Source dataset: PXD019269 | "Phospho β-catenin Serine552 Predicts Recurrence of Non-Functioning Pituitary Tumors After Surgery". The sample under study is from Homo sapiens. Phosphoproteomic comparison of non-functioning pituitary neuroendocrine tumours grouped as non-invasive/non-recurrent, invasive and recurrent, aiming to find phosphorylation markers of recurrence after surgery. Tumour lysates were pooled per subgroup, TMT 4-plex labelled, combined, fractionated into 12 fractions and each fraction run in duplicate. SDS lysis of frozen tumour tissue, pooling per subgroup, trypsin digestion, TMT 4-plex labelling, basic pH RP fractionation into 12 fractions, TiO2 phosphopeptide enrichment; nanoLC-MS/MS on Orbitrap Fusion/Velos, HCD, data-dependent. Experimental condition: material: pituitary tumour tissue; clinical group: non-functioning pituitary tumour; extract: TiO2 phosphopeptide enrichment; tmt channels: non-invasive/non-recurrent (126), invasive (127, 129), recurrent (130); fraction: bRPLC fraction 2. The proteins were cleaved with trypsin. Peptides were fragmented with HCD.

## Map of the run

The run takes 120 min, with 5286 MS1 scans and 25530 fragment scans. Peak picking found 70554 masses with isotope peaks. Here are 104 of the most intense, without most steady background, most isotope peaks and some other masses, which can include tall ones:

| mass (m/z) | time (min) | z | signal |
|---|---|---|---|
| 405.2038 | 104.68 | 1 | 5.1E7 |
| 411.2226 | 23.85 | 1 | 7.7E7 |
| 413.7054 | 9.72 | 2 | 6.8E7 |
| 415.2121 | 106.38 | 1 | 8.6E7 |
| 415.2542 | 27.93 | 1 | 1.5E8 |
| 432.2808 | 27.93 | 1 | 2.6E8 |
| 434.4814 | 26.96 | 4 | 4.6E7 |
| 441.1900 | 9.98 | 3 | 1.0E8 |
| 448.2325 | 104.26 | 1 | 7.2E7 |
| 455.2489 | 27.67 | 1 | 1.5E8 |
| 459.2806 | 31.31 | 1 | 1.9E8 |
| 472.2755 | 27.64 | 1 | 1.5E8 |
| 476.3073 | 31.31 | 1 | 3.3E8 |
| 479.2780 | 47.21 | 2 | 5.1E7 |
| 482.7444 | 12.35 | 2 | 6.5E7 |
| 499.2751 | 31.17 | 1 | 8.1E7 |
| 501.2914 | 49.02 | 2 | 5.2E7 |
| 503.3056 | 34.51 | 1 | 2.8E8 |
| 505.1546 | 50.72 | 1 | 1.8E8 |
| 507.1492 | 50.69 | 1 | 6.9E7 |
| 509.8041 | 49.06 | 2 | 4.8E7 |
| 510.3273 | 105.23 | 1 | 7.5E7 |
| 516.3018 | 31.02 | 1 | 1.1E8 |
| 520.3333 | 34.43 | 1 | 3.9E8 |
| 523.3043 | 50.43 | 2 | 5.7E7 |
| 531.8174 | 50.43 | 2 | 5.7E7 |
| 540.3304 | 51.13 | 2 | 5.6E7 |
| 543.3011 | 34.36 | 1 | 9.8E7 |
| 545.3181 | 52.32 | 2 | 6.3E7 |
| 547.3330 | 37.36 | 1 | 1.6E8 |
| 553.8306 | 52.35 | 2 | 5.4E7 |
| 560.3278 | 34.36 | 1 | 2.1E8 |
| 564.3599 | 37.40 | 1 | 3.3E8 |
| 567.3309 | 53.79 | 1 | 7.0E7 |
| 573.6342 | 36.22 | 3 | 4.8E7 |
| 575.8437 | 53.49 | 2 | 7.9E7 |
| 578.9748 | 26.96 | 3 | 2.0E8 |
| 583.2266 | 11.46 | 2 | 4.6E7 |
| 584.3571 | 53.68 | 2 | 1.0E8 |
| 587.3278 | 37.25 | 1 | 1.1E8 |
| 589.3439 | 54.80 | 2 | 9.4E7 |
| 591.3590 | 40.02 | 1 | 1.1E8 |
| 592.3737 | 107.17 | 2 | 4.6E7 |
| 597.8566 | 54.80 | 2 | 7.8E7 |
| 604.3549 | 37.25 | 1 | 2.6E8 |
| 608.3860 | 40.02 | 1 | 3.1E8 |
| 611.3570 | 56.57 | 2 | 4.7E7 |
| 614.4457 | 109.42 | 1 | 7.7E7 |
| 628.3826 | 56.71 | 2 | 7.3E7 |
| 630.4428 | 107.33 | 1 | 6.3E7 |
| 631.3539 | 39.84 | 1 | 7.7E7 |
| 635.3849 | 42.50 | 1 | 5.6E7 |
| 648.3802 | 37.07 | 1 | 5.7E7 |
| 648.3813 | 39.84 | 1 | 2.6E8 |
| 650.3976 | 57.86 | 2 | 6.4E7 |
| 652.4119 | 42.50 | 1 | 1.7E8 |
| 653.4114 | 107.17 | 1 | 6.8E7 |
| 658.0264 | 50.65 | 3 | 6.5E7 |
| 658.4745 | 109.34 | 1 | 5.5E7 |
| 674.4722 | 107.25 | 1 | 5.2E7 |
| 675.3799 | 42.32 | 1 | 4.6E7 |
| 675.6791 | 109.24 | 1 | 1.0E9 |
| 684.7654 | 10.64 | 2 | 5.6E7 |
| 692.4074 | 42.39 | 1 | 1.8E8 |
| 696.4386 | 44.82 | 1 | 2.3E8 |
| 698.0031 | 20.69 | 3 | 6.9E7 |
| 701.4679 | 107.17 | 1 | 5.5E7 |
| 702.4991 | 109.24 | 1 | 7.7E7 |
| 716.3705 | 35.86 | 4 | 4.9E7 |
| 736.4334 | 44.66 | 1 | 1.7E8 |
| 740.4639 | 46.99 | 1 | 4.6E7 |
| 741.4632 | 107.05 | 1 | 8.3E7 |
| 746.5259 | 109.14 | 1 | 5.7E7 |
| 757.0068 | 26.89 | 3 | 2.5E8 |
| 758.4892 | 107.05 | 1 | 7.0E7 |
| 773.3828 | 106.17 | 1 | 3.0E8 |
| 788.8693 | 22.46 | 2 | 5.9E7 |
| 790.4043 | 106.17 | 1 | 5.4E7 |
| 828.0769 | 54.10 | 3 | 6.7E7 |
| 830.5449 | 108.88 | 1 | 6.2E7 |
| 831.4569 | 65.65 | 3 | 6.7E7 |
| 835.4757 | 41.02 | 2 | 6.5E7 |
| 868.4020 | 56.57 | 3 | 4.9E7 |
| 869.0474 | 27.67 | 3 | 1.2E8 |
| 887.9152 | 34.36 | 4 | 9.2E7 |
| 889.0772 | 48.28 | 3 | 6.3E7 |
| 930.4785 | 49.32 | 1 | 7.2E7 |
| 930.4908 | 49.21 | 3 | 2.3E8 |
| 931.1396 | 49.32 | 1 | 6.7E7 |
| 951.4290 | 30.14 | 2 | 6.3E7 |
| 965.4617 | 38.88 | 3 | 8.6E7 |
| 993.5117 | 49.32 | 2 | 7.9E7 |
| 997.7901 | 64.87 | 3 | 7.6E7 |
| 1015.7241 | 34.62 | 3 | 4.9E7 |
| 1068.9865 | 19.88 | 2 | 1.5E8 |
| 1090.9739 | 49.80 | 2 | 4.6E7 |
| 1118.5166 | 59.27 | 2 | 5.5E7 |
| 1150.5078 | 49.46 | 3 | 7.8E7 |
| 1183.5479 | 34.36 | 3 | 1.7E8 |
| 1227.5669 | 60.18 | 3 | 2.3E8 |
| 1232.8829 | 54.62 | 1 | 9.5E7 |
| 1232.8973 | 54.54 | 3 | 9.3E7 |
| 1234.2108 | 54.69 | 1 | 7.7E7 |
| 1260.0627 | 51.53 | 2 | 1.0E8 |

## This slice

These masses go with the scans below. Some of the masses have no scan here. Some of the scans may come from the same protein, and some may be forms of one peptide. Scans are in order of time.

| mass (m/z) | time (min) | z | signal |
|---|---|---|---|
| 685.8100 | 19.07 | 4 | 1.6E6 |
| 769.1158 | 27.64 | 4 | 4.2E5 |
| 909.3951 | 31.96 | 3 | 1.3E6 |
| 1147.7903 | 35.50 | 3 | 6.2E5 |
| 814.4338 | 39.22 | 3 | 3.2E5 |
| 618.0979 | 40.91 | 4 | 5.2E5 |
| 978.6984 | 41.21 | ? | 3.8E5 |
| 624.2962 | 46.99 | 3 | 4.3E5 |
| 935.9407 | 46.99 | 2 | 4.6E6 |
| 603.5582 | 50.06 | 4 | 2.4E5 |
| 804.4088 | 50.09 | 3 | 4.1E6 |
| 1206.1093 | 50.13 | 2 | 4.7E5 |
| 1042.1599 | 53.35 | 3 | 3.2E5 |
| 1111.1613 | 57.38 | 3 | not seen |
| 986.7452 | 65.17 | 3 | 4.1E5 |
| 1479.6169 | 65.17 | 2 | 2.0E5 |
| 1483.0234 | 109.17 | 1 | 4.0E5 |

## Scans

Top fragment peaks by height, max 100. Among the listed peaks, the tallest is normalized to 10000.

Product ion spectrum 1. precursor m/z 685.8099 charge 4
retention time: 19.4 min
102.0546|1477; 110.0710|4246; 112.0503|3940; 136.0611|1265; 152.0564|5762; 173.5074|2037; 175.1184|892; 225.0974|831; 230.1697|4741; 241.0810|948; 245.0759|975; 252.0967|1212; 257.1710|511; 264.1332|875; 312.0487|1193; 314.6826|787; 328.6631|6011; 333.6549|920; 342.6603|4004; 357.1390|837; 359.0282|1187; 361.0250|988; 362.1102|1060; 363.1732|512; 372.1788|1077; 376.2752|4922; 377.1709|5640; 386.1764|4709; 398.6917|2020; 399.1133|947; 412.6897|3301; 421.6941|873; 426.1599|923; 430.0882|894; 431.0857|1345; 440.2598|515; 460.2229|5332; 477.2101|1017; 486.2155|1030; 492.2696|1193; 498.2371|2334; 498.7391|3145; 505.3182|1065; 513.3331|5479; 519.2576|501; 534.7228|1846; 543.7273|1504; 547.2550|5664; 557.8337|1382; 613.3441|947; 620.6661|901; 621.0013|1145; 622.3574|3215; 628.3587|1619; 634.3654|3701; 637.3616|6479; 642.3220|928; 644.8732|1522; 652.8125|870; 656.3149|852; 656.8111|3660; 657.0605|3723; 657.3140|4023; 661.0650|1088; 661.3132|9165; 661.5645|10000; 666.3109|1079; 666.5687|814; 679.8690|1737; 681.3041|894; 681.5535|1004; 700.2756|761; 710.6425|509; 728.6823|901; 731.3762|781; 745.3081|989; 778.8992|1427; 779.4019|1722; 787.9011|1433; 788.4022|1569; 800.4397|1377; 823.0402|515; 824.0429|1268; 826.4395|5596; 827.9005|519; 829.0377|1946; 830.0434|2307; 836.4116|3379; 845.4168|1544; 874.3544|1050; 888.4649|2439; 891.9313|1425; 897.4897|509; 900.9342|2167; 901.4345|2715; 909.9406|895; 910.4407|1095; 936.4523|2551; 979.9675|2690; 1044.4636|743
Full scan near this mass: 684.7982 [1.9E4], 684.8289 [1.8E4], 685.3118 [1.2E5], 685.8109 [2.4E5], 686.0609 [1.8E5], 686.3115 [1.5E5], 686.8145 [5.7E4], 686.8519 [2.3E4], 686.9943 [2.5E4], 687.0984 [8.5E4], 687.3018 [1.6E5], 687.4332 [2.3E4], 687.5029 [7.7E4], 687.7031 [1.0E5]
Marked peaks: 376.2752 [y1] | 513.3331 [y2] | 257.1710 [y2(2+)] | 628.3587 [y3] | 314.6826 [y3(2+)] | 557.8337 [y5(2+)] | 622.3574 [y6(2+)] | 679.8690 [y7(2+)] | 787.9011 [y9(2+)] | 845.4168 [y10(2+)] | 909.9406 [y11(2+)] | 460.2229 [b2] | 547.2550 [b3] | 342.6603 [b4(2+)] | 426.1599 [b5(2+)] | 613.3441 [y6-H2O(2+)] | 778.8992 [y9-H2O(2+)] | 836.4116 [y10-H2O(2+)] | 900.9342 [y11-H2O(2+)] | 901.4345 [y11-NH3(2+)] | 936.4523 [y12-H2O(2+)] | 979.9675 [y13-H3PO4(2+)] | 333.6549 [b4-H2O(2+)] | 377.1709 [b5-H3PO4(2+)] | 412.6897 [b6-H3PO4(2+)] | 477.2101 [b7-H3PO4(2+)] | 534.7228 [b8-H3PO4(2+)] | 700.2756 [b11-H3PO4(2+)] | 519.2576 [a3] | 661.3132 [precursor-H3PO4(4+)] | 681.3041 [precursor-H2O(4+)] | 681.5535 [precursor-NH3(4+)] | 225.0974 [internal SH] | 245.0759 [internal ED] | 731.3762 [internal EDEK(tmt)] | 102.0546 [immonium E] | 110.0710 [immonium H] | 230.1697 [intact tag] | 661.5645 [precursor-H3PO4(4+) isotope] | 779.4019 [y9-H2O(2+) isotope] | 788.4022 [y9(2+) isotope] | 910.4407 [y11(2+) isotope]
Interpretation: (tmt)-DDSHS(ph)AEDSEDEK(tmt)EDHK(tmt) (weak, 60%) or (tmt)-DDSHSAEDS(ph)EDEK(tmt)EDHK(tmt) (very weak, 35%)

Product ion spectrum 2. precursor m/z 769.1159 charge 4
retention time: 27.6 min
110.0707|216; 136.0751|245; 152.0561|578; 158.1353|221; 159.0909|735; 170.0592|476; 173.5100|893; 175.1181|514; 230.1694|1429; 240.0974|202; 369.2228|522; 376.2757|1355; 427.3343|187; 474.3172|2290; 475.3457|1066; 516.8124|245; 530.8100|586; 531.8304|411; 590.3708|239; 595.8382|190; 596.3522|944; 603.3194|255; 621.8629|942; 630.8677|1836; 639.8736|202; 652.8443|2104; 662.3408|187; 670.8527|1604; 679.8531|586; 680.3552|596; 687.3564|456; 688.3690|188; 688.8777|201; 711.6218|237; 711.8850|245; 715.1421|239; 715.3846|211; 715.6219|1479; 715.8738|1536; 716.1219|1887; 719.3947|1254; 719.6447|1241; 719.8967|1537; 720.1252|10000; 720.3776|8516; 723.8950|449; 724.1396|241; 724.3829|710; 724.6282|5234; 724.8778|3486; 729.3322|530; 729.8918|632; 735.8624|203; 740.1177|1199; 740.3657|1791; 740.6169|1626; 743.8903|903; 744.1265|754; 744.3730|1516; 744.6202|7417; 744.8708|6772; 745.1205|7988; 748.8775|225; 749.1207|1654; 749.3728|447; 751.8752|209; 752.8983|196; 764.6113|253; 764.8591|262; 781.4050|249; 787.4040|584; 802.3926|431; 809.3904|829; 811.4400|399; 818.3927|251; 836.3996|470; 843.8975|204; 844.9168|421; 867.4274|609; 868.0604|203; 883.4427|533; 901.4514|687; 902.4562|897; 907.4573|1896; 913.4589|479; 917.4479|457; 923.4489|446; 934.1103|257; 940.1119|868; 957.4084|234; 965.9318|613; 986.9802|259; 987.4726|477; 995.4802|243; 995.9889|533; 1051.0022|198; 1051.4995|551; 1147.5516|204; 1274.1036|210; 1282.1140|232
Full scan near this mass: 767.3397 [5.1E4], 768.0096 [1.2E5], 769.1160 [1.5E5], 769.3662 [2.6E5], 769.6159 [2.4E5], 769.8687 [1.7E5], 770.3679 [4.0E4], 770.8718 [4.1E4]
Marked peaks: 376.2757 [y1] | 475.3457 [y2] | 590.3708 [y3] | 474.3172 [y4(2+)] | 531.8304 [y5(2+)] | 596.3522 [y6(2+)] | 679.8531 [y7(2+)] | 530.8100 [b6(2+)] | 652.8443 [b8(2+)] | 630.8677 [y7-H3PO4(2+)] | 670.8527 [y7-H2O(2+)] | 752.8983 [y9-H3PO4(2+)] | 836.3996 [y10-H3PO4(2+)] | 687.3564 [b9-H3PO4(2+)] | 751.8752 [b10-H3PO4(2+)] | 809.3904 [b11-H3PO4(2+)] | 957.4084 [b13-H3PO4(2+)] | 744.6202 [precursor-H3PO4(4+)] | 764.6113 [precursor-H2O(4+)] | 764.8591 [precursor-NH3(4+)] | 230.1694 [intact tag] | 680.3552 [y7(2+) isotope] | 744.8708 [precursor-H3PO4(4+) isotope] | 745.1205 [precursor-H3PO4(4+) 2nd isotope]
Interpretation: (tmt)-SGK(tmt)NSQEDS(ph)EDS(ph)EDK(tmt)DVK(tmt) (very strong, 99%)

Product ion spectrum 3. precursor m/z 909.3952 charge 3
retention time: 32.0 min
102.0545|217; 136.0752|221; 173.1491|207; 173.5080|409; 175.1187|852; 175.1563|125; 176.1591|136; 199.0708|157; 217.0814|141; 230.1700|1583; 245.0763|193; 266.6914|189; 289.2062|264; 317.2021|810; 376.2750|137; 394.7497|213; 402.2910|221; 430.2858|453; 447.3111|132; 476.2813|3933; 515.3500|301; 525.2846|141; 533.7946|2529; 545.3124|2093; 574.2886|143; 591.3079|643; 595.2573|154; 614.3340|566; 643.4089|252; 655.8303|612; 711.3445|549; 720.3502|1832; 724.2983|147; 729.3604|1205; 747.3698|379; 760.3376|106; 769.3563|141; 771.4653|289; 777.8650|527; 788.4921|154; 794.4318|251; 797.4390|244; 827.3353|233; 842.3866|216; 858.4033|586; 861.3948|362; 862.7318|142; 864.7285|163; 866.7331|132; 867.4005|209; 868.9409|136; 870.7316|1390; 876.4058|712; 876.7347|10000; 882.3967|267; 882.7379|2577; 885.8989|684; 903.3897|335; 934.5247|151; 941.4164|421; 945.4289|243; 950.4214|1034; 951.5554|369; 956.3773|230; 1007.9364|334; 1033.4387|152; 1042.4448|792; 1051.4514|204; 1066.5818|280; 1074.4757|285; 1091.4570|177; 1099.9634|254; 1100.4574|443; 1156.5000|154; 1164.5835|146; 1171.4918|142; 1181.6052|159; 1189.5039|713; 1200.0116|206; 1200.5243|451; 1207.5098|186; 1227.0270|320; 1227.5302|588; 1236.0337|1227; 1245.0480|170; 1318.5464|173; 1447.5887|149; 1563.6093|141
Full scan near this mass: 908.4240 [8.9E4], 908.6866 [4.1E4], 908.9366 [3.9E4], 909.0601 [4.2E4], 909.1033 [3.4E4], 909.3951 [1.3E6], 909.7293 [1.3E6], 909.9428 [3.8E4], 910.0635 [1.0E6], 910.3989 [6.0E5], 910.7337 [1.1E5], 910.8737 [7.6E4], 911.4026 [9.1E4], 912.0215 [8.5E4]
Marked peaks: 175.1187 [y1] | 266.6914 [y2(2+)] | 788.4921 [y4] | 394.7497 [y4(2+)] | 951.5554 [y5] | 476.2813 [y5(2+)] | 1066.5818 [y6] | 533.7946 [y6(2+)] | 1181.6052 [y7] | 591.3079 [y7(2+)] | 655.8303 [y8(2+)] | 720.3502 [y9(2+)] | 777.8650 [y10(2+)] | 842.3866 [y11(2+)] | 885.8989 [y12(2+)] | 950.4214 [y13(2+)] | 1007.9364 [y14(2+)] | 317.2021 [b1] | 430.2858 [b2] | 545.3124 [b3] | 827.3353 [b5] | 956.3773 [b6] | 515.3500 [y2-NH3] | 643.4089 [y3-NH3] | 771.4653 [y4-NH3] | 934.5247 [y5-NH3] | 525.2846 [y6-NH3(2+)] | 1164.5835 [y7-NH3] | 711.3445 [y9-H2O(2+)] | 769.3563 [y10-NH3(2+)] | 941.4164 [y13-H2O(2+)] | 1042.4448 [y15-H3PO4(2+)] | 1099.9634 [y16-H3PO4(2+)] | 1156.5000 [y17-H3PO4(2+)] | 614.3340 [b4-H3PO4] | 729.3604 [b5-H3PO4] | 858.4033 [b6-H3PO4] | 945.4289 [b7-H3PO4] | 1074.4757 [b8-H3PO4] | 1189.5039 [b9-H3PO4] | 1318.5464 [b10-H3PO4] | 1447.5887 [b11-H3PO4] | 289.2062 [a1] | 402.2910 [a2] | 876.7347 [precursor-H3PO4(3+)] | 903.3897 [precursor-H2O(3+)] | 199.0708 [internal ES-H2O] | 217.0814 [internal ES] | 245.0763 [internal DE] | 102.0545 [immonium E] | 136.0752 [immonium Y] | 230.1700 [intact tag] | 1100.4574 [y16-H3PO4(2+) isotope]
Interpretation: (tmt)-SLDS(ph)DESEDEEDDYQQK(tmt)R (very strong, 99%)

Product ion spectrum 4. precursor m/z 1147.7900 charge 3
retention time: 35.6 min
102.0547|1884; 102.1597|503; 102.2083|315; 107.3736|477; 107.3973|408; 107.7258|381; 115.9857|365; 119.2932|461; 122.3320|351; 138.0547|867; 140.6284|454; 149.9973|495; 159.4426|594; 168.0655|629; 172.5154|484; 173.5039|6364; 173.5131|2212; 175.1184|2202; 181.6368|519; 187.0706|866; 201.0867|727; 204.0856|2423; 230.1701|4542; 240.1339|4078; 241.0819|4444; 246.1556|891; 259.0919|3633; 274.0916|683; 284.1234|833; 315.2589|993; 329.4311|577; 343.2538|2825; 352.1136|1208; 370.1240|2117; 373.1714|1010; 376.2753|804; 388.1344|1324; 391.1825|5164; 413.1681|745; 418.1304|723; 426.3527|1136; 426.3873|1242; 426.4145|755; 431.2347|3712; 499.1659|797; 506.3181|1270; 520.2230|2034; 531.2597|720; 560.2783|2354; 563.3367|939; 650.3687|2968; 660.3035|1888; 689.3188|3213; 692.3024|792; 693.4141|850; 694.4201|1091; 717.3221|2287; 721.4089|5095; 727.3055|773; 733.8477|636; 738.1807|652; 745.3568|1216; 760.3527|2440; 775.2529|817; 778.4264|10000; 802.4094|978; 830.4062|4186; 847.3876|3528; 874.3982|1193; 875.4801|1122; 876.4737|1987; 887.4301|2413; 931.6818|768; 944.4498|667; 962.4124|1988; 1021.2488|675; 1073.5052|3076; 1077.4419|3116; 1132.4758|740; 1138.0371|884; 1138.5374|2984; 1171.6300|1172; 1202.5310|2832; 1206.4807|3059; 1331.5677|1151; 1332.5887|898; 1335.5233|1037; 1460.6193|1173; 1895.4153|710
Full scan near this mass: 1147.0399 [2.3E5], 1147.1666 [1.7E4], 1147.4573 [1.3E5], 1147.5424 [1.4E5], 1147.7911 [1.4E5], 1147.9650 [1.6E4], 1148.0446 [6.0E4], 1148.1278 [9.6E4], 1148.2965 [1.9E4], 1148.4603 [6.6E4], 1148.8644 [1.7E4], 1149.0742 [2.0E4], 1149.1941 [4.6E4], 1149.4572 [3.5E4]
Marked peaks: 175.1184 [y1] | 246.1556 [y2] | 431.2347 [y5] | 560.2783 [y6] | 689.3188 [y7] | 760.3527 [y8] | 847.3876 [y9] | 962.4124 [y10] | 1077.4419 [y11] | 1206.4807 [y12] | 1335.5233 [y13] | 531.2597 [b3] | 660.3035 [b4] | 717.3221 [b5] | 830.4062 [b6] | 887.4301 [b7] | 944.4498 [b8] | 1202.5310 [b10] | 1331.5677 [b11] | 1460.6193 [b12] | 802.4094 [a6] | 370.1240 [internal EEE-H2O] | 388.1344 [internal EEE] | 102.0547 [immonium E] | 230.1701 [intact tag]
Interpretation: (tmt)-GDEEGLGGEEEEEEEEEEEDDSAEEGGAAR via the M+1 peak (very strong, 99%)

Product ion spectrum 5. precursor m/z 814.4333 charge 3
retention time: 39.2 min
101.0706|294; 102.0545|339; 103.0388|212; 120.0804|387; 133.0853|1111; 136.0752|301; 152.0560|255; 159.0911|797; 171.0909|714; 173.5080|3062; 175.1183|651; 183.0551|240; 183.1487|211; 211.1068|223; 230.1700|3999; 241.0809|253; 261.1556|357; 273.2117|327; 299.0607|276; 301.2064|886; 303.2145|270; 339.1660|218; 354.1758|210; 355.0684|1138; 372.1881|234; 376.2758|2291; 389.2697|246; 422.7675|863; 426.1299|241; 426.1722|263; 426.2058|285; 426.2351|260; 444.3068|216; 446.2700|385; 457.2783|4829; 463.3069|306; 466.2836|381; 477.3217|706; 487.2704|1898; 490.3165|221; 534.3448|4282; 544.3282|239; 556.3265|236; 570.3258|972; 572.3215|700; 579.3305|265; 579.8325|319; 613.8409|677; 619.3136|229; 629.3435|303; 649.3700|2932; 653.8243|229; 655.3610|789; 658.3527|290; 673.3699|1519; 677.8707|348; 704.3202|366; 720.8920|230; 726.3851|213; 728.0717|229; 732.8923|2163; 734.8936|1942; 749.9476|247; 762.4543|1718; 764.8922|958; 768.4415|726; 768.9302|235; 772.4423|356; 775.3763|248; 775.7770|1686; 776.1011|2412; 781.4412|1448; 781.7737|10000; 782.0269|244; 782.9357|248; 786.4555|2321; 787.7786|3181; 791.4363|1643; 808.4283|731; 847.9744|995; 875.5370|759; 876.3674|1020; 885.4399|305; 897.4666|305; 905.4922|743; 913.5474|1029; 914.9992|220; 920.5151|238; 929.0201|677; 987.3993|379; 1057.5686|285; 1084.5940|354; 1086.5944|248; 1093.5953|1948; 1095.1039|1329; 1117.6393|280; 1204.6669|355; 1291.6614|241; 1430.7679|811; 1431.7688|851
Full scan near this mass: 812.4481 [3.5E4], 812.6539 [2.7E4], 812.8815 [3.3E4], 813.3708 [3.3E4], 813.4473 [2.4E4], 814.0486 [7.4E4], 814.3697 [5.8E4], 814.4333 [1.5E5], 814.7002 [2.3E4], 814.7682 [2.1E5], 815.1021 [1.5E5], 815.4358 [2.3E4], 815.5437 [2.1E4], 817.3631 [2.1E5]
Marked peaks: 376.2758 [y1] | 477.3217 [y2] | 534.3448 [y3] | 649.3700 [y4] | 762.4543 [y5] | 875.5370 [y6] | 1117.6393 [y8] | 1204.6669 [y9] | 1430.7679 [y11] | 301.2064 [b1] | 487.2704 [b3] | 422.7675 [b4(2+)] | 619.3136 [b7(2+)] | 658.3527 [y10-H2O(2+)] | 929.0201 [y13-H3PO4(2+)] | 913.5474 [b5-H3PO4] | 457.2783 [b5-H3PO4(2+)] | 570.3258 [b7-H3PO4(2+)] | 613.8409 [b8-H3PO4(2+)] | 653.8243 [b8-H2O(2+)] | 677.8707 [b9-H3PO4(2+)] | 734.8936 [b10-H3PO4(2+)] | 791.4363 [b11-H3PO4(2+)] | 847.9744 [b12-H3PO4(2+)] | 905.4922 [b13-H3PO4(2+)] | 273.2117 [a1] | 781.7737 [precursor-H3PO4(3+)] | 808.4283 [precursor-H2O(3+)] | 544.3282 [internal ADK(tmt)] | 101.0706 [immonium Q] | 102.0545 [immonium E] | 230.1700 [intact tag] | 1431.7688 [y11 isotope]
Interpretation: (tmt)-AADK(tmt)S(ph)PESQNLIDGTK(tmt) (very strong, 99%)

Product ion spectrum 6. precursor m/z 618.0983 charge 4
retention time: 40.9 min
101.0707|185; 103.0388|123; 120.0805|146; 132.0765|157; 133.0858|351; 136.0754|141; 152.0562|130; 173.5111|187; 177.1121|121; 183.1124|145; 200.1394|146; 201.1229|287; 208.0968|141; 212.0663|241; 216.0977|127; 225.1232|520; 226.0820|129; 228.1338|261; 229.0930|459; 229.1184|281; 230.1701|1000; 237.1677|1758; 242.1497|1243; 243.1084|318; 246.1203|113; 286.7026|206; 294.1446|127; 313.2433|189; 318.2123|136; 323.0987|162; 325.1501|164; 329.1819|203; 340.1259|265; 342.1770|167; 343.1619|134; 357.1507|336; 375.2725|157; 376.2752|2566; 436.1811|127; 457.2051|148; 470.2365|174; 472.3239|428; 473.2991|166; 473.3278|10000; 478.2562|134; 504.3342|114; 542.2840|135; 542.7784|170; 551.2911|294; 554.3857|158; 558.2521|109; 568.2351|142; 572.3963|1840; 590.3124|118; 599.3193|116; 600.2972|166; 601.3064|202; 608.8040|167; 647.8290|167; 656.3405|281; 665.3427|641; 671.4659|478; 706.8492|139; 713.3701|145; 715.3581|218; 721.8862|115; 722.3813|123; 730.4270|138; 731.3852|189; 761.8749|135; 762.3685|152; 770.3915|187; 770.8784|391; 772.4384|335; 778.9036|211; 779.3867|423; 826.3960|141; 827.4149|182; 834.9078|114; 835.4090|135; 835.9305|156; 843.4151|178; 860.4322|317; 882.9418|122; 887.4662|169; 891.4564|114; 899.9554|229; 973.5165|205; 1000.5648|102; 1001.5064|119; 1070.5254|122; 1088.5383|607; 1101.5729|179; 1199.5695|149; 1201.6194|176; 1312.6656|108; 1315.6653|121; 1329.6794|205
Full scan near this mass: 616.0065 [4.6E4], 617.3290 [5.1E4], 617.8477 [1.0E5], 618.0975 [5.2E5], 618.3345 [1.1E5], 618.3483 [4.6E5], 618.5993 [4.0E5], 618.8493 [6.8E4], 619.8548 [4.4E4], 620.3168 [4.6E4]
Marked peaks: 376.2752 [y1] | 473.3278 [y2] | 237.1677 [y2(2+)] | 572.3963 [y3] | 286.7026 [y3(2+)] | 671.4659 [y4] | 242.1497 [b2] | 329.1819 [b3] | 558.2521 [b5] | 1101.5729 [b8] | 551.2911 [b8(2+)] | 1329.6794 [b10] | 665.3427 [b10(2+)] | 721.8862 [b11(2+)] | 778.9036 [b12(2+)] | 835.9305 [b13(2+)] | 899.9554 [b14(2+)] | 554.3857 [y3-H2O] | 225.1232 [b2-NH3] | 478.2562 [b7-NH3(2+)] | 542.2840 [b8-H2O(2+)] | 542.7784 [b8-NH3(2+)] | 599.3193 [b9-NH3(2+)] | 1312.6656 [b10-NH3] | 656.3405 [b10-H2O(2+)] | 713.3701 [b11-NH3(2+)] | 770.3915 [b12-NH3(2+)] | 827.4149 [b13-NH3(2+)] | 200.1394 [internal IN-CO] | 201.1229 [internal LD-CO] | 216.0977 [internal QS] | 228.1338 [internal IN] | 229.0930 [internal NN] | 229.1184 [internal LD] | 243.1084 [internal NQ] | 342.1770 [internal INN] | 343.1619 [internal DIN] | 357.1507 [internal NNQ] | 457.2051 [internal DINN] | 470.2365 [internal INNQ] | 101.0707 [immonium Q] | 230.1701 [intact tag] | 722.3813 [b11(2+) isotope]
Interpretation: IQSNDGK(tmt)ELDINNQVVPK(tmt) (very strong, 99%)

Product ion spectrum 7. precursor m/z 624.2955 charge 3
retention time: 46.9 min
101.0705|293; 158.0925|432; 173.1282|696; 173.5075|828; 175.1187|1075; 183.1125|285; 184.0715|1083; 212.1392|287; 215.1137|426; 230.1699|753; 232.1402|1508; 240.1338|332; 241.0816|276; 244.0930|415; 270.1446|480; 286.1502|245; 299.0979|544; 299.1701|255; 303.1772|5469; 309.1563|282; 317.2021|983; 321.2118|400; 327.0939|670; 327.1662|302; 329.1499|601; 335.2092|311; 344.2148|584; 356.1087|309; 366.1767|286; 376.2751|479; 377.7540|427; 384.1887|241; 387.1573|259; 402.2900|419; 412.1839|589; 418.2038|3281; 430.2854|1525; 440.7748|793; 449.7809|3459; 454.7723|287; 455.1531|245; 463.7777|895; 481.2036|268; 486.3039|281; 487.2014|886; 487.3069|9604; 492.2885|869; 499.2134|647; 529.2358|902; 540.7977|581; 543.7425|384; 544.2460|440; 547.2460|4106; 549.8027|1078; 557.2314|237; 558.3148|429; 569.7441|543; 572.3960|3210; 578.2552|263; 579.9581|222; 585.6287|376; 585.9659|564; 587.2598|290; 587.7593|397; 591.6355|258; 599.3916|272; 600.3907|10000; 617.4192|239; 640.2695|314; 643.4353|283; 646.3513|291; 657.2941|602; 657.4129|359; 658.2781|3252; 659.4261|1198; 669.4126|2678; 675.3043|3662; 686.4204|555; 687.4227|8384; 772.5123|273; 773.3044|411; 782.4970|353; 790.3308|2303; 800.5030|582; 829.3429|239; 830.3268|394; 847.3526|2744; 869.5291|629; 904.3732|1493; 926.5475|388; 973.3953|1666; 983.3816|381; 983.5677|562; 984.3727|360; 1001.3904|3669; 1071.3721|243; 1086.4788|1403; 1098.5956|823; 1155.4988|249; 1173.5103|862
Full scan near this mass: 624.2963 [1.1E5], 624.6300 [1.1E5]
Marked peaks: 175.1187 [y1] | 232.1402 [y2] | 303.1772 [y3] | 418.2038 [y4] | 547.2460 [y5] | 675.3043 [y6] | 790.3308 [y7] | 847.3526 [y8] | 904.3732 [y9] | 1071.3721 [y10] | 481.2036 [y14(3+)] | 317.2021 [b1] | 430.2854 [b2] | 487.3069 [b3] | 600.3907 [b4] | 687.4227 [b5] | 800.5030 [b6] | 158.0925 [y1-NH3] | 215.1137 [y2-NH3] | 286.1502 [y3-NH3] | 529.2358 [y5-H2O] | 657.2941 [y6-H2O] | 658.2781 [y6-NH3] | 329.1499 [y6-H2O(2+)] | 773.3044 [y7-NH3] | 387.1573 [y7-NH3(2+)] | 829.3429 [y8-H2O] | 830.3268 [y8-NH3] | 973.3953 [y10-H3PO4] | 487.2014 [y10-H3PO4(2+)] | 1086.4788 [y11-H3PO4] | 543.7425 [y11-H3PO4(2+)] | 1173.5103 [y12-H3PO4] | 587.2598 [y12-H3PO4(2+)] | 669.4126 [b5-H2O] | 782.4970 [b6-H2O] | 869.5291 [b7-H3PO4] | 926.5475 [b8-H3PO4] | 983.5677 [b9-H3PO4] | 1098.5956 [b10-H3PO4] | 402.2900 [a2] | 572.3960 [a4] | 659.4261 [a5] | 772.5123 [a6] | 591.6355 [precursor-H3PO4(3+)] | 244.0930 [internal DQ] | 101.0705 [immonium Q] | 230.1699 [intact tag] | 544.2460 [y11-H3PO4(2+) isotope] | 587.7593 [y12-H3PO4(2+) isotope]
Interpretation: (tmt)-SLGLSLS(ph)GGDQEDAGR (very strong, 99%)

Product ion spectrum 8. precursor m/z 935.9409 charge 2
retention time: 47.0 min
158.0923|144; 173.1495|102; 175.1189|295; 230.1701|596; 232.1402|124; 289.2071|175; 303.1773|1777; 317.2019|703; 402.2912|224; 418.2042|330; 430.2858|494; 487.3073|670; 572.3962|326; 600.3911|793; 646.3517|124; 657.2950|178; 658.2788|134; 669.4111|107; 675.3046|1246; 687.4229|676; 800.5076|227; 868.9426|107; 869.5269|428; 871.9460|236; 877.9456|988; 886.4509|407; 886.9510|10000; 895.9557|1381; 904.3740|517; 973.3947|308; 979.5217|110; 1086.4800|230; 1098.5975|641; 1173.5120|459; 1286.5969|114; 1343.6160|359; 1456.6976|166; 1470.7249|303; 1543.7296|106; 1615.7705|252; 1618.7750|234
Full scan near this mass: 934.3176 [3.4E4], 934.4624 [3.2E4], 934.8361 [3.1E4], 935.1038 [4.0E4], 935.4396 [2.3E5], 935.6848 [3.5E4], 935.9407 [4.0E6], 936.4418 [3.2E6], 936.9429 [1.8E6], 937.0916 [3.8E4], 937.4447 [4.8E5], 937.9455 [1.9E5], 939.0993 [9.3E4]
Same neutral mass as scan 7, in a different charge state and at about the same time. Shared peaks include that scan's b5, b6, y1, y2, y3, y4, y6 and y9.
Marked peaks: 175.1189 [y1] | 232.1402 [y2] | 303.1773 [y3] | 418.2042 [y4] | 675.3046 [y6] | 904.3740 [y9] | 317.2019 [b1] | 430.2858 [b2] | 487.3073 [b3] | 600.3911 [b4] | 687.4229 [b5] | 800.5076 [b6] | 158.0923 [y1-NH3] | 657.2950 [y6-H2O] | 658.2788 [y6-NH3] | 973.3947 [y10-H3PO4] | 1086.4800 [y11-H3PO4] | 1173.5120 [y12-H3PO4] | 1286.5969 [y13-H3PO4] | 1343.6160 [y14-H3PO4] | 1456.6976 [y15-H3PO4] | 669.4111 [b5-H2O] | 869.5269 [b7-H3PO4] | 1098.5975 [b10-H3PO4] | 1470.7249 [b13-H3PO4] | 289.2071 [a1] | 402.2912 [a2] | 572.3962 [a4] | 886.9510 [precursor-H3PO4(2+)] | 230.1701 [intact tag]
Interpretation: (tmt)-SLGLSLS(ph)GGDQEDAGR (very strong, 99%)

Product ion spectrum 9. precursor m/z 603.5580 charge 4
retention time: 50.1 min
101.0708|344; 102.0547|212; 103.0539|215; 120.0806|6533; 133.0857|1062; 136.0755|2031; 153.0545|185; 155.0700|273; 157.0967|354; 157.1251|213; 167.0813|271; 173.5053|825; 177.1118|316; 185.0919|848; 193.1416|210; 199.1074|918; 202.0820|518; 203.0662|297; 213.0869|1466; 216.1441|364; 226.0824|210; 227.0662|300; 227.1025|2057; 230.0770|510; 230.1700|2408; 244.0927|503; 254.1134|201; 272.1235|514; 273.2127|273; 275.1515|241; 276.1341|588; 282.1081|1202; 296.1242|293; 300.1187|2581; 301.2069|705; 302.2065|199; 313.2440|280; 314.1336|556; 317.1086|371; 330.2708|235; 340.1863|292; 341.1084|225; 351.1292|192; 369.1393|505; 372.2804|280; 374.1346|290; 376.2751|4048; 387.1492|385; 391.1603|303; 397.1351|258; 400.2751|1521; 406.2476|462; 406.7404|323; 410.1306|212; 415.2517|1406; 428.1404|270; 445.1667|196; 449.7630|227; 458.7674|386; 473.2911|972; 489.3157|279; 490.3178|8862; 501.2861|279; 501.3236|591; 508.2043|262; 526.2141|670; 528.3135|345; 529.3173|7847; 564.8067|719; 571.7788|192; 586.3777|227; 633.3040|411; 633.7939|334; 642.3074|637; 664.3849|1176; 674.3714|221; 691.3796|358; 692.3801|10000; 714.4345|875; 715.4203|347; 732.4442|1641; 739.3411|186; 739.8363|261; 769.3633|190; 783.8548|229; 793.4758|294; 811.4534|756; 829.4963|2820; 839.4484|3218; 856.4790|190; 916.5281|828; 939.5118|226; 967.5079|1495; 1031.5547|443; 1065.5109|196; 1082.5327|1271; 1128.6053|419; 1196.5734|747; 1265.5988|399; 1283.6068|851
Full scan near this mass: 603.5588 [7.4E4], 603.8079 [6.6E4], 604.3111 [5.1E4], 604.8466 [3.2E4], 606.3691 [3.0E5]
Marked peaks: 376.2751 [y1] | 490.3178 [y2] | 302.2065 [y3(2+)] | 732.4442 [y4] | 829.4963 [y5] | 415.2517 [y5(2+)] | 916.5281 [y6] | 458.7674 [y6(2+)] | 1031.5547 [y7] | 1128.6053 [y8] | 564.8067 [y8(2+)] | 301.2069 [b1] | 400.2751 [b2] | 529.3173 [b3] | 692.3801 [b4] | 839.4484 [b5] | 967.5079 [b6] | 1082.5327 [b7] | 1196.5734 [b8] | 1283.6068 [b9] | 473.2911 [y2-NH3] | 586.3777 [y3-NH3] | 714.4345 [y4-H2O] | 715.4203 [y4-NH3] | 406.2476 [y5-H2O(2+)] | 406.7404 [y5-NH3(2+)] | 449.7630 [y6-H2O(2+)] | 674.3714 [b4-H2O] | 1065.5109 [b7-NH3] | 1265.5988 [b9-H2O] | 273.2127 [a1] | 372.2804 [a2] | 501.3236 [a3] | 664.3849 [a4] | 811.4534 [a5] | 939.5118 [a6] | 157.0967 [internal SP-CO] | 167.0813 [internal SP-H2O] | 185.0919 [internal SP] | 199.1074 [internal PE-CO] | 202.0820 [internal NS] | 203.0662 [internal DS] | 213.0869 [internal PD] | 227.1025 [internal PE] | 230.0770 [internal DN] | 244.0927 [internal QD] | 276.1341 [internal FQ] | 282.1081 [internal SPD-H2O] | 296.1242 [internal SPE-H2O] | 300.1187 [internal SPD] | 314.1336 [internal SPE] | 317.1086 [internal DNS] | 340.1863 [internal PEL] | 387.1492 [internal SPDS] | 391.1603 [internal FQD] | 445.1667 [internal QDNS] | 526.2141 [internal PDSPE] | 101.0708 [immonium Q] | 102.0547 [immonium E] | 120.0806 [immonium F] | 136.0755 [immonium Y] | 230.1700 [intact tag]
Interpretation: (tmt)-AVEYFQDNSPDSPELNK(tmt) (very strong, 99%)

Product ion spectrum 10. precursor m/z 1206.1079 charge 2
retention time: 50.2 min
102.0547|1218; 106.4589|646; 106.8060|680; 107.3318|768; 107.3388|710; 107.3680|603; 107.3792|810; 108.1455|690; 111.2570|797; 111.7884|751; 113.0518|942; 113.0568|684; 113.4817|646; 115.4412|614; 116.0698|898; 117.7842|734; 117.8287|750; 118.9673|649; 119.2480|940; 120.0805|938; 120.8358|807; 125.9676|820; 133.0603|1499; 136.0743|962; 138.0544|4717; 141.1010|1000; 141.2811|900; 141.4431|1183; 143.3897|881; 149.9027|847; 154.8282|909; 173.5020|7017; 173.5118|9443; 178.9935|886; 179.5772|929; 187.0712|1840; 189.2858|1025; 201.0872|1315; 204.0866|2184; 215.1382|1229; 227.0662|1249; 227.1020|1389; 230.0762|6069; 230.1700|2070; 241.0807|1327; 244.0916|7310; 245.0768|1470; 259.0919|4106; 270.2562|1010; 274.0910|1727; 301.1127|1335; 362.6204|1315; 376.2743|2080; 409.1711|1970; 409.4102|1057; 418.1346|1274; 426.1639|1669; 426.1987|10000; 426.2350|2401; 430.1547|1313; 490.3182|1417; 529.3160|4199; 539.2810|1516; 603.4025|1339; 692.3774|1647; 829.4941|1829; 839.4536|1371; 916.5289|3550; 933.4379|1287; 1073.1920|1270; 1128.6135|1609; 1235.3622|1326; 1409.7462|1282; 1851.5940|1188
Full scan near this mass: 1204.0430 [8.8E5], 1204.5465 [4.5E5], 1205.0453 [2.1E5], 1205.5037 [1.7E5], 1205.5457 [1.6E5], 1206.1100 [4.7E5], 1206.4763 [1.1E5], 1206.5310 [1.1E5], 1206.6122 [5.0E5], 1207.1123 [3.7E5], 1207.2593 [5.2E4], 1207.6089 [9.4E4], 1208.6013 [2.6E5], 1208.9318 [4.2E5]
Same neutral mass as scan 9, at another charge and at about the same time. Shared peaks include scan 9's b3, b4, b5, y1, y2, y5, y6 and y8.
Marked peaks: 376.2743 [y1] | 490.3182 [y2] | 603.4025 [y3] | 829.4941 [y5] | 916.5289 [y6] | 1128.6135 [y8] | 529.3160 [b3] | 692.3774 [b4] | 839.4536 [b5] | 933.4379 [y14-NH3(2+)] | 102.0547 [immonium E] | 120.0805 [immonium F] | 136.0743 [immonium Y] | 230.1700 [intact tag]
Interpretation: (tmt)-AVEYFQDNSPDSPELNK(tmt) (very strong, 99%)

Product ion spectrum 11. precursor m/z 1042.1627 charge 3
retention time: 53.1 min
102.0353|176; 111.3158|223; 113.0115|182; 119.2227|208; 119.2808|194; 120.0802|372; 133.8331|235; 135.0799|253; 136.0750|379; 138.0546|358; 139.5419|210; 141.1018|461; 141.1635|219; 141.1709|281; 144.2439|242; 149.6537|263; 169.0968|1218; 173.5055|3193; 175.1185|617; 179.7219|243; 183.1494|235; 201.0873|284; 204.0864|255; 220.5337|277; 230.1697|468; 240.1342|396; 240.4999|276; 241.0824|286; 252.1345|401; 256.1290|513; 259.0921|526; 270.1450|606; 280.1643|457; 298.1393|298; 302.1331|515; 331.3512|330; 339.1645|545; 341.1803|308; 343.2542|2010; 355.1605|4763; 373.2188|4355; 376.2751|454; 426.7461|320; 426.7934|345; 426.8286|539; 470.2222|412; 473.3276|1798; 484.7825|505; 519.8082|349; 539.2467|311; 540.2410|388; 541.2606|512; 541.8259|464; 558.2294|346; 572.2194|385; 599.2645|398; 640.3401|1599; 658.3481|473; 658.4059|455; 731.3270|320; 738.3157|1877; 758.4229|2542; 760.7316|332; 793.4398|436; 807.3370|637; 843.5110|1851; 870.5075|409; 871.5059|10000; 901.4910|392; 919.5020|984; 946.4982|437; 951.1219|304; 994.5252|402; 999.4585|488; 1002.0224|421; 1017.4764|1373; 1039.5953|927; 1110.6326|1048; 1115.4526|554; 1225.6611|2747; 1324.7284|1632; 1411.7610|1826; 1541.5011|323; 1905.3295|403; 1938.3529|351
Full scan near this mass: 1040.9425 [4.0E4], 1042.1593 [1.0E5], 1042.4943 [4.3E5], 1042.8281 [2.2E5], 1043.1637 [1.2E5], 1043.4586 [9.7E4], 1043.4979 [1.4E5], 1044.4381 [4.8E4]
Marked peaks: 175.1185 [y1] | 373.2188 [y3] | 738.3157 [y6] | 1115.4526 [y9] | 558.2294 [y9(2+)] | 343.2542 [b1] | 758.4229 [b6] | 871.5059 [b7] | 1039.5953 [b9] | 1110.6326 [b10] | 1225.6611 [b11] | 1324.7284 [b12] | 1411.7610 [b13] | 640.3401 [y6-H3PO4] | 807.3370 [y7-H3PO4] | 1017.4764 [y9-H3PO4] | 843.5110 [a7] | 141.1018 [internal PA-CO] | 169.0968 [internal PA] | 201.0873 [internal AE] | 240.1342 [internal PAA] | 241.0824 [internal EE-H2O] | 252.1345 [internal PAT-H2O] | 256.1290 [internal SPA] | 259.0921 [internal EE] | 270.1450 [internal PAT] | 302.1331 [internal DVS] | 341.1803 [internal PATA] | 355.1605 [internal PAAD] | 470.2222 [internal PATAE] | 541.2606 [internal PAADVS] | 599.2645 [internal PATAEE] | 230.1697 [intact tag]
Interpretation: (tmt)-LPSSSGLPAADVSPATAEEPLS(ph)PST(ph)PTR (moderate, 75%) or (tmt)-LPSSSGLPAADVSPATAEEPLS(ph)PS(ph)TPTR (very weak, 15%)

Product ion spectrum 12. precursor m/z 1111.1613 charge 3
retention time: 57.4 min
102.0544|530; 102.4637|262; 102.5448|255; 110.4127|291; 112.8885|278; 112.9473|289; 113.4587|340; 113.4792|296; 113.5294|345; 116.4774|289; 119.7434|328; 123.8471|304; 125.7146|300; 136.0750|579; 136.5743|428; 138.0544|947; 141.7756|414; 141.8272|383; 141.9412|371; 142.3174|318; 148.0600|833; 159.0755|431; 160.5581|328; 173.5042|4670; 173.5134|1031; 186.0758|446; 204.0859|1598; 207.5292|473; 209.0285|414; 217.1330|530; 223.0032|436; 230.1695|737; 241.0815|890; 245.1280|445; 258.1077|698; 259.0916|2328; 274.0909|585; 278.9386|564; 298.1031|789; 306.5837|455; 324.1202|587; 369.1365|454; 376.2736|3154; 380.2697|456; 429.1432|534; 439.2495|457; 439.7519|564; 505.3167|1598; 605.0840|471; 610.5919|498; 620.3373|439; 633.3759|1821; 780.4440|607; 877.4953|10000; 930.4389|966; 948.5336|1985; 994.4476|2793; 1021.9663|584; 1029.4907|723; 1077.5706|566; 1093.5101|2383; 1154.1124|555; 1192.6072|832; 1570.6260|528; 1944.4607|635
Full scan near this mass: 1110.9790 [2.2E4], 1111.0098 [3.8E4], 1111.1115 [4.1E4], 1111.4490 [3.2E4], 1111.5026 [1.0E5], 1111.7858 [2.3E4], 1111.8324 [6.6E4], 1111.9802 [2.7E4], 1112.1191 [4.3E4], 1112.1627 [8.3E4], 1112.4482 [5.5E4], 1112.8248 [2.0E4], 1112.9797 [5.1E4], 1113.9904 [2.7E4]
Marked peaks: 376.2736 [y1] | 505.3167 [y2] | 633.3759 [y3] | 780.4440 [y4] | 877.4953 [y5] | 439.2495 [y5(2+)] | 948.5336 [y6] | 1077.5706 [y7] | 1192.6072 [y8] | 994.4476 [b6] | 1093.5101 [b7] | 930.4389 [b6-CH4SO] | 217.1330 [internal PF-CO] | 241.0815 [internal EE-H2O] | 245.1280 [internal PF] | 258.1077 [internal EQ] | 259.0916 [internal EE] | 102.0544 [immonium E] | 230.1695 [intact tag]
Interpretation: (tmt)-EMLM(ox)EDVGSEEEQEEEDEAPFQEK(tmt) (weak, 50%) or (tmt)-EM(ox)LMEDVGSEEEQEEEDEAPFQEK(tmt) (very weak, 35%)

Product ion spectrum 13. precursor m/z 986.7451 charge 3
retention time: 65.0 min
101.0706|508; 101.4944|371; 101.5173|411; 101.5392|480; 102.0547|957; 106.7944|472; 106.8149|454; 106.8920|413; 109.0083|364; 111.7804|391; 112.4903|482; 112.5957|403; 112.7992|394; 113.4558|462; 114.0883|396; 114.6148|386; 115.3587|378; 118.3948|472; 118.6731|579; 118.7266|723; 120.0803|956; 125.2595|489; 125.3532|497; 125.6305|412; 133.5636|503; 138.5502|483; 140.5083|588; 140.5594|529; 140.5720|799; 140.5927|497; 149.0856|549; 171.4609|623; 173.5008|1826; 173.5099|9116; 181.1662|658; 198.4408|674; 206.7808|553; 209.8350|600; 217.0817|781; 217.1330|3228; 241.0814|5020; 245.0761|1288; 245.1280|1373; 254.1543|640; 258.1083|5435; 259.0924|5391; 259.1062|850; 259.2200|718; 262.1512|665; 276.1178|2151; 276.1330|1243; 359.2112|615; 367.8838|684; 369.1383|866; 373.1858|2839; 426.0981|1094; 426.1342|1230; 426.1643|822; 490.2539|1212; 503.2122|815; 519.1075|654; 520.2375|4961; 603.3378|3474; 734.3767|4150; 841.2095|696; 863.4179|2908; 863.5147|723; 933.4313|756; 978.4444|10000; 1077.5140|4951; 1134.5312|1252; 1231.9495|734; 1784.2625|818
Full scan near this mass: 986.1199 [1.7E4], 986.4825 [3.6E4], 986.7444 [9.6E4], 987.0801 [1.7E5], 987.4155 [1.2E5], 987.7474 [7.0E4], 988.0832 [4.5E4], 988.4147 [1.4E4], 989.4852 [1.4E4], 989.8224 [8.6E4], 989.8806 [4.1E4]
Marked peaks: 276.1178 [y2] | 520.2375 [y4] | 359.2112 [b1] | 490.2539 [b2] | 603.3378 [b3] | 734.3767 [b4] | 863.4179 [b5] | 978.4444 [b6] | 1077.5140 [b7] | 1134.5312 [b8] | 258.1083 [y2-H2O] | 259.0924 [y2-NH3] | 503.2122 [y4-NH3] | 217.0817 [internal SE] | 217.1330 [internal PF-CO] | 245.0761 [internal ED] | 245.1280 [internal PF] | 276.1330 [internal FQ] | 373.1858 [internal PFQ] | 101.0706 [immonium Q] | 102.0547 [immonium E] | 120.0803 [immonium F]
Interpretation: (tmt)-EMLMEDVGSEEEQEEEDEAPFQE (strong, 90%)

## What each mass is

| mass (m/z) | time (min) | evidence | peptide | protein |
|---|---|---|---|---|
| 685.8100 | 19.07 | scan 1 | (tmt)-DDSHS(ph)AEDSEDEK(tmt)EDHK(tmt) (site uncertain) | NUCKS1 |
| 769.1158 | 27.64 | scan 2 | (tmt)-SGK(tmt)NSQEDS(ph)EDS(ph)EDK(tmt)DVK(tmt) | NUCKS1 |
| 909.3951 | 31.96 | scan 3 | (tmt)-SLDS(ph)DESEDEEDDYQQK(tmt)R | PDAP1 |
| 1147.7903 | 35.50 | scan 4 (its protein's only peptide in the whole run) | (tmt)-GDEEGLGGEEEEEEEEEEEDDSAEEGGAAR via the M+1 peak | KDM2A (rests on one peptide) |
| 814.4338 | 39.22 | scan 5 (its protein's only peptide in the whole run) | (tmt)-AADK(tmt)S(ph)PESQNLIDGTK(tmt) | ZNF532 (rests on one peptide) |
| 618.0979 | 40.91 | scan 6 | IQSNDGK(tmt)ELDINNQVVPK(tmt) | GOLM2 |
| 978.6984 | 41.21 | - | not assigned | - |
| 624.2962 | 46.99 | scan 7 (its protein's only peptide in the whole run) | (tmt)-SLGLSLS(ph)GGDQEDAGR | NAGK (rests on one peptide) |
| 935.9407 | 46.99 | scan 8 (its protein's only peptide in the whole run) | (tmt)-SLGLSLS(ph)GGDQEDAGR | NAGK (rests on one peptide) |
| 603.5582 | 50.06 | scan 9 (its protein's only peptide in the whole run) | (tmt)-AVEYFQDNSPDSPELNK(tmt) | EXOC7 (rests on one peptide) |
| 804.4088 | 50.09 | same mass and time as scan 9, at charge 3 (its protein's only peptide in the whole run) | (tmt)-AVEYFQDNSPDSPELNK(tmt) | EXOC7 (rests on one peptide) |
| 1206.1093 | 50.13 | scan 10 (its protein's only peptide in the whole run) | (tmt)-AVEYFQDNSPDSPELNK(tmt) | EXOC7 (rests on one peptide) |
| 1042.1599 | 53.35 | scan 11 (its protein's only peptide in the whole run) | (tmt)-LPSSSGLPAADVSPATAEEPLS(ph)PST(ph)PTR (site uncertain) | ZZEF1 (rests on one peptide) |
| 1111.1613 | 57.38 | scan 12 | (tmt)-EMLM(ox)EDVGSEEEQEEEDEAPFQEK(tmt) (site uncertain) | NUCKS1 |
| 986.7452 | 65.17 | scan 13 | (tmt)-EMLMEDVGSEEEQEEEDEAPFQE | NUCKS1 |
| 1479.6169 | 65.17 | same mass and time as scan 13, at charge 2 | (tmt)-EMLMEDVGSEEEQEEEDEAPFQE | NUCKS1 |
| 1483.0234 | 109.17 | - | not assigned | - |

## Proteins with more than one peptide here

- Scans 1, 2, 12 and 13: 4 peptides of Nuclear ubiquitous casein and cyclin-dependent kinase substrate 1 (NUCKS1, Q9H1E3). These scans cover residues 50-67, 71-87 and 105-128 of its 243 residues.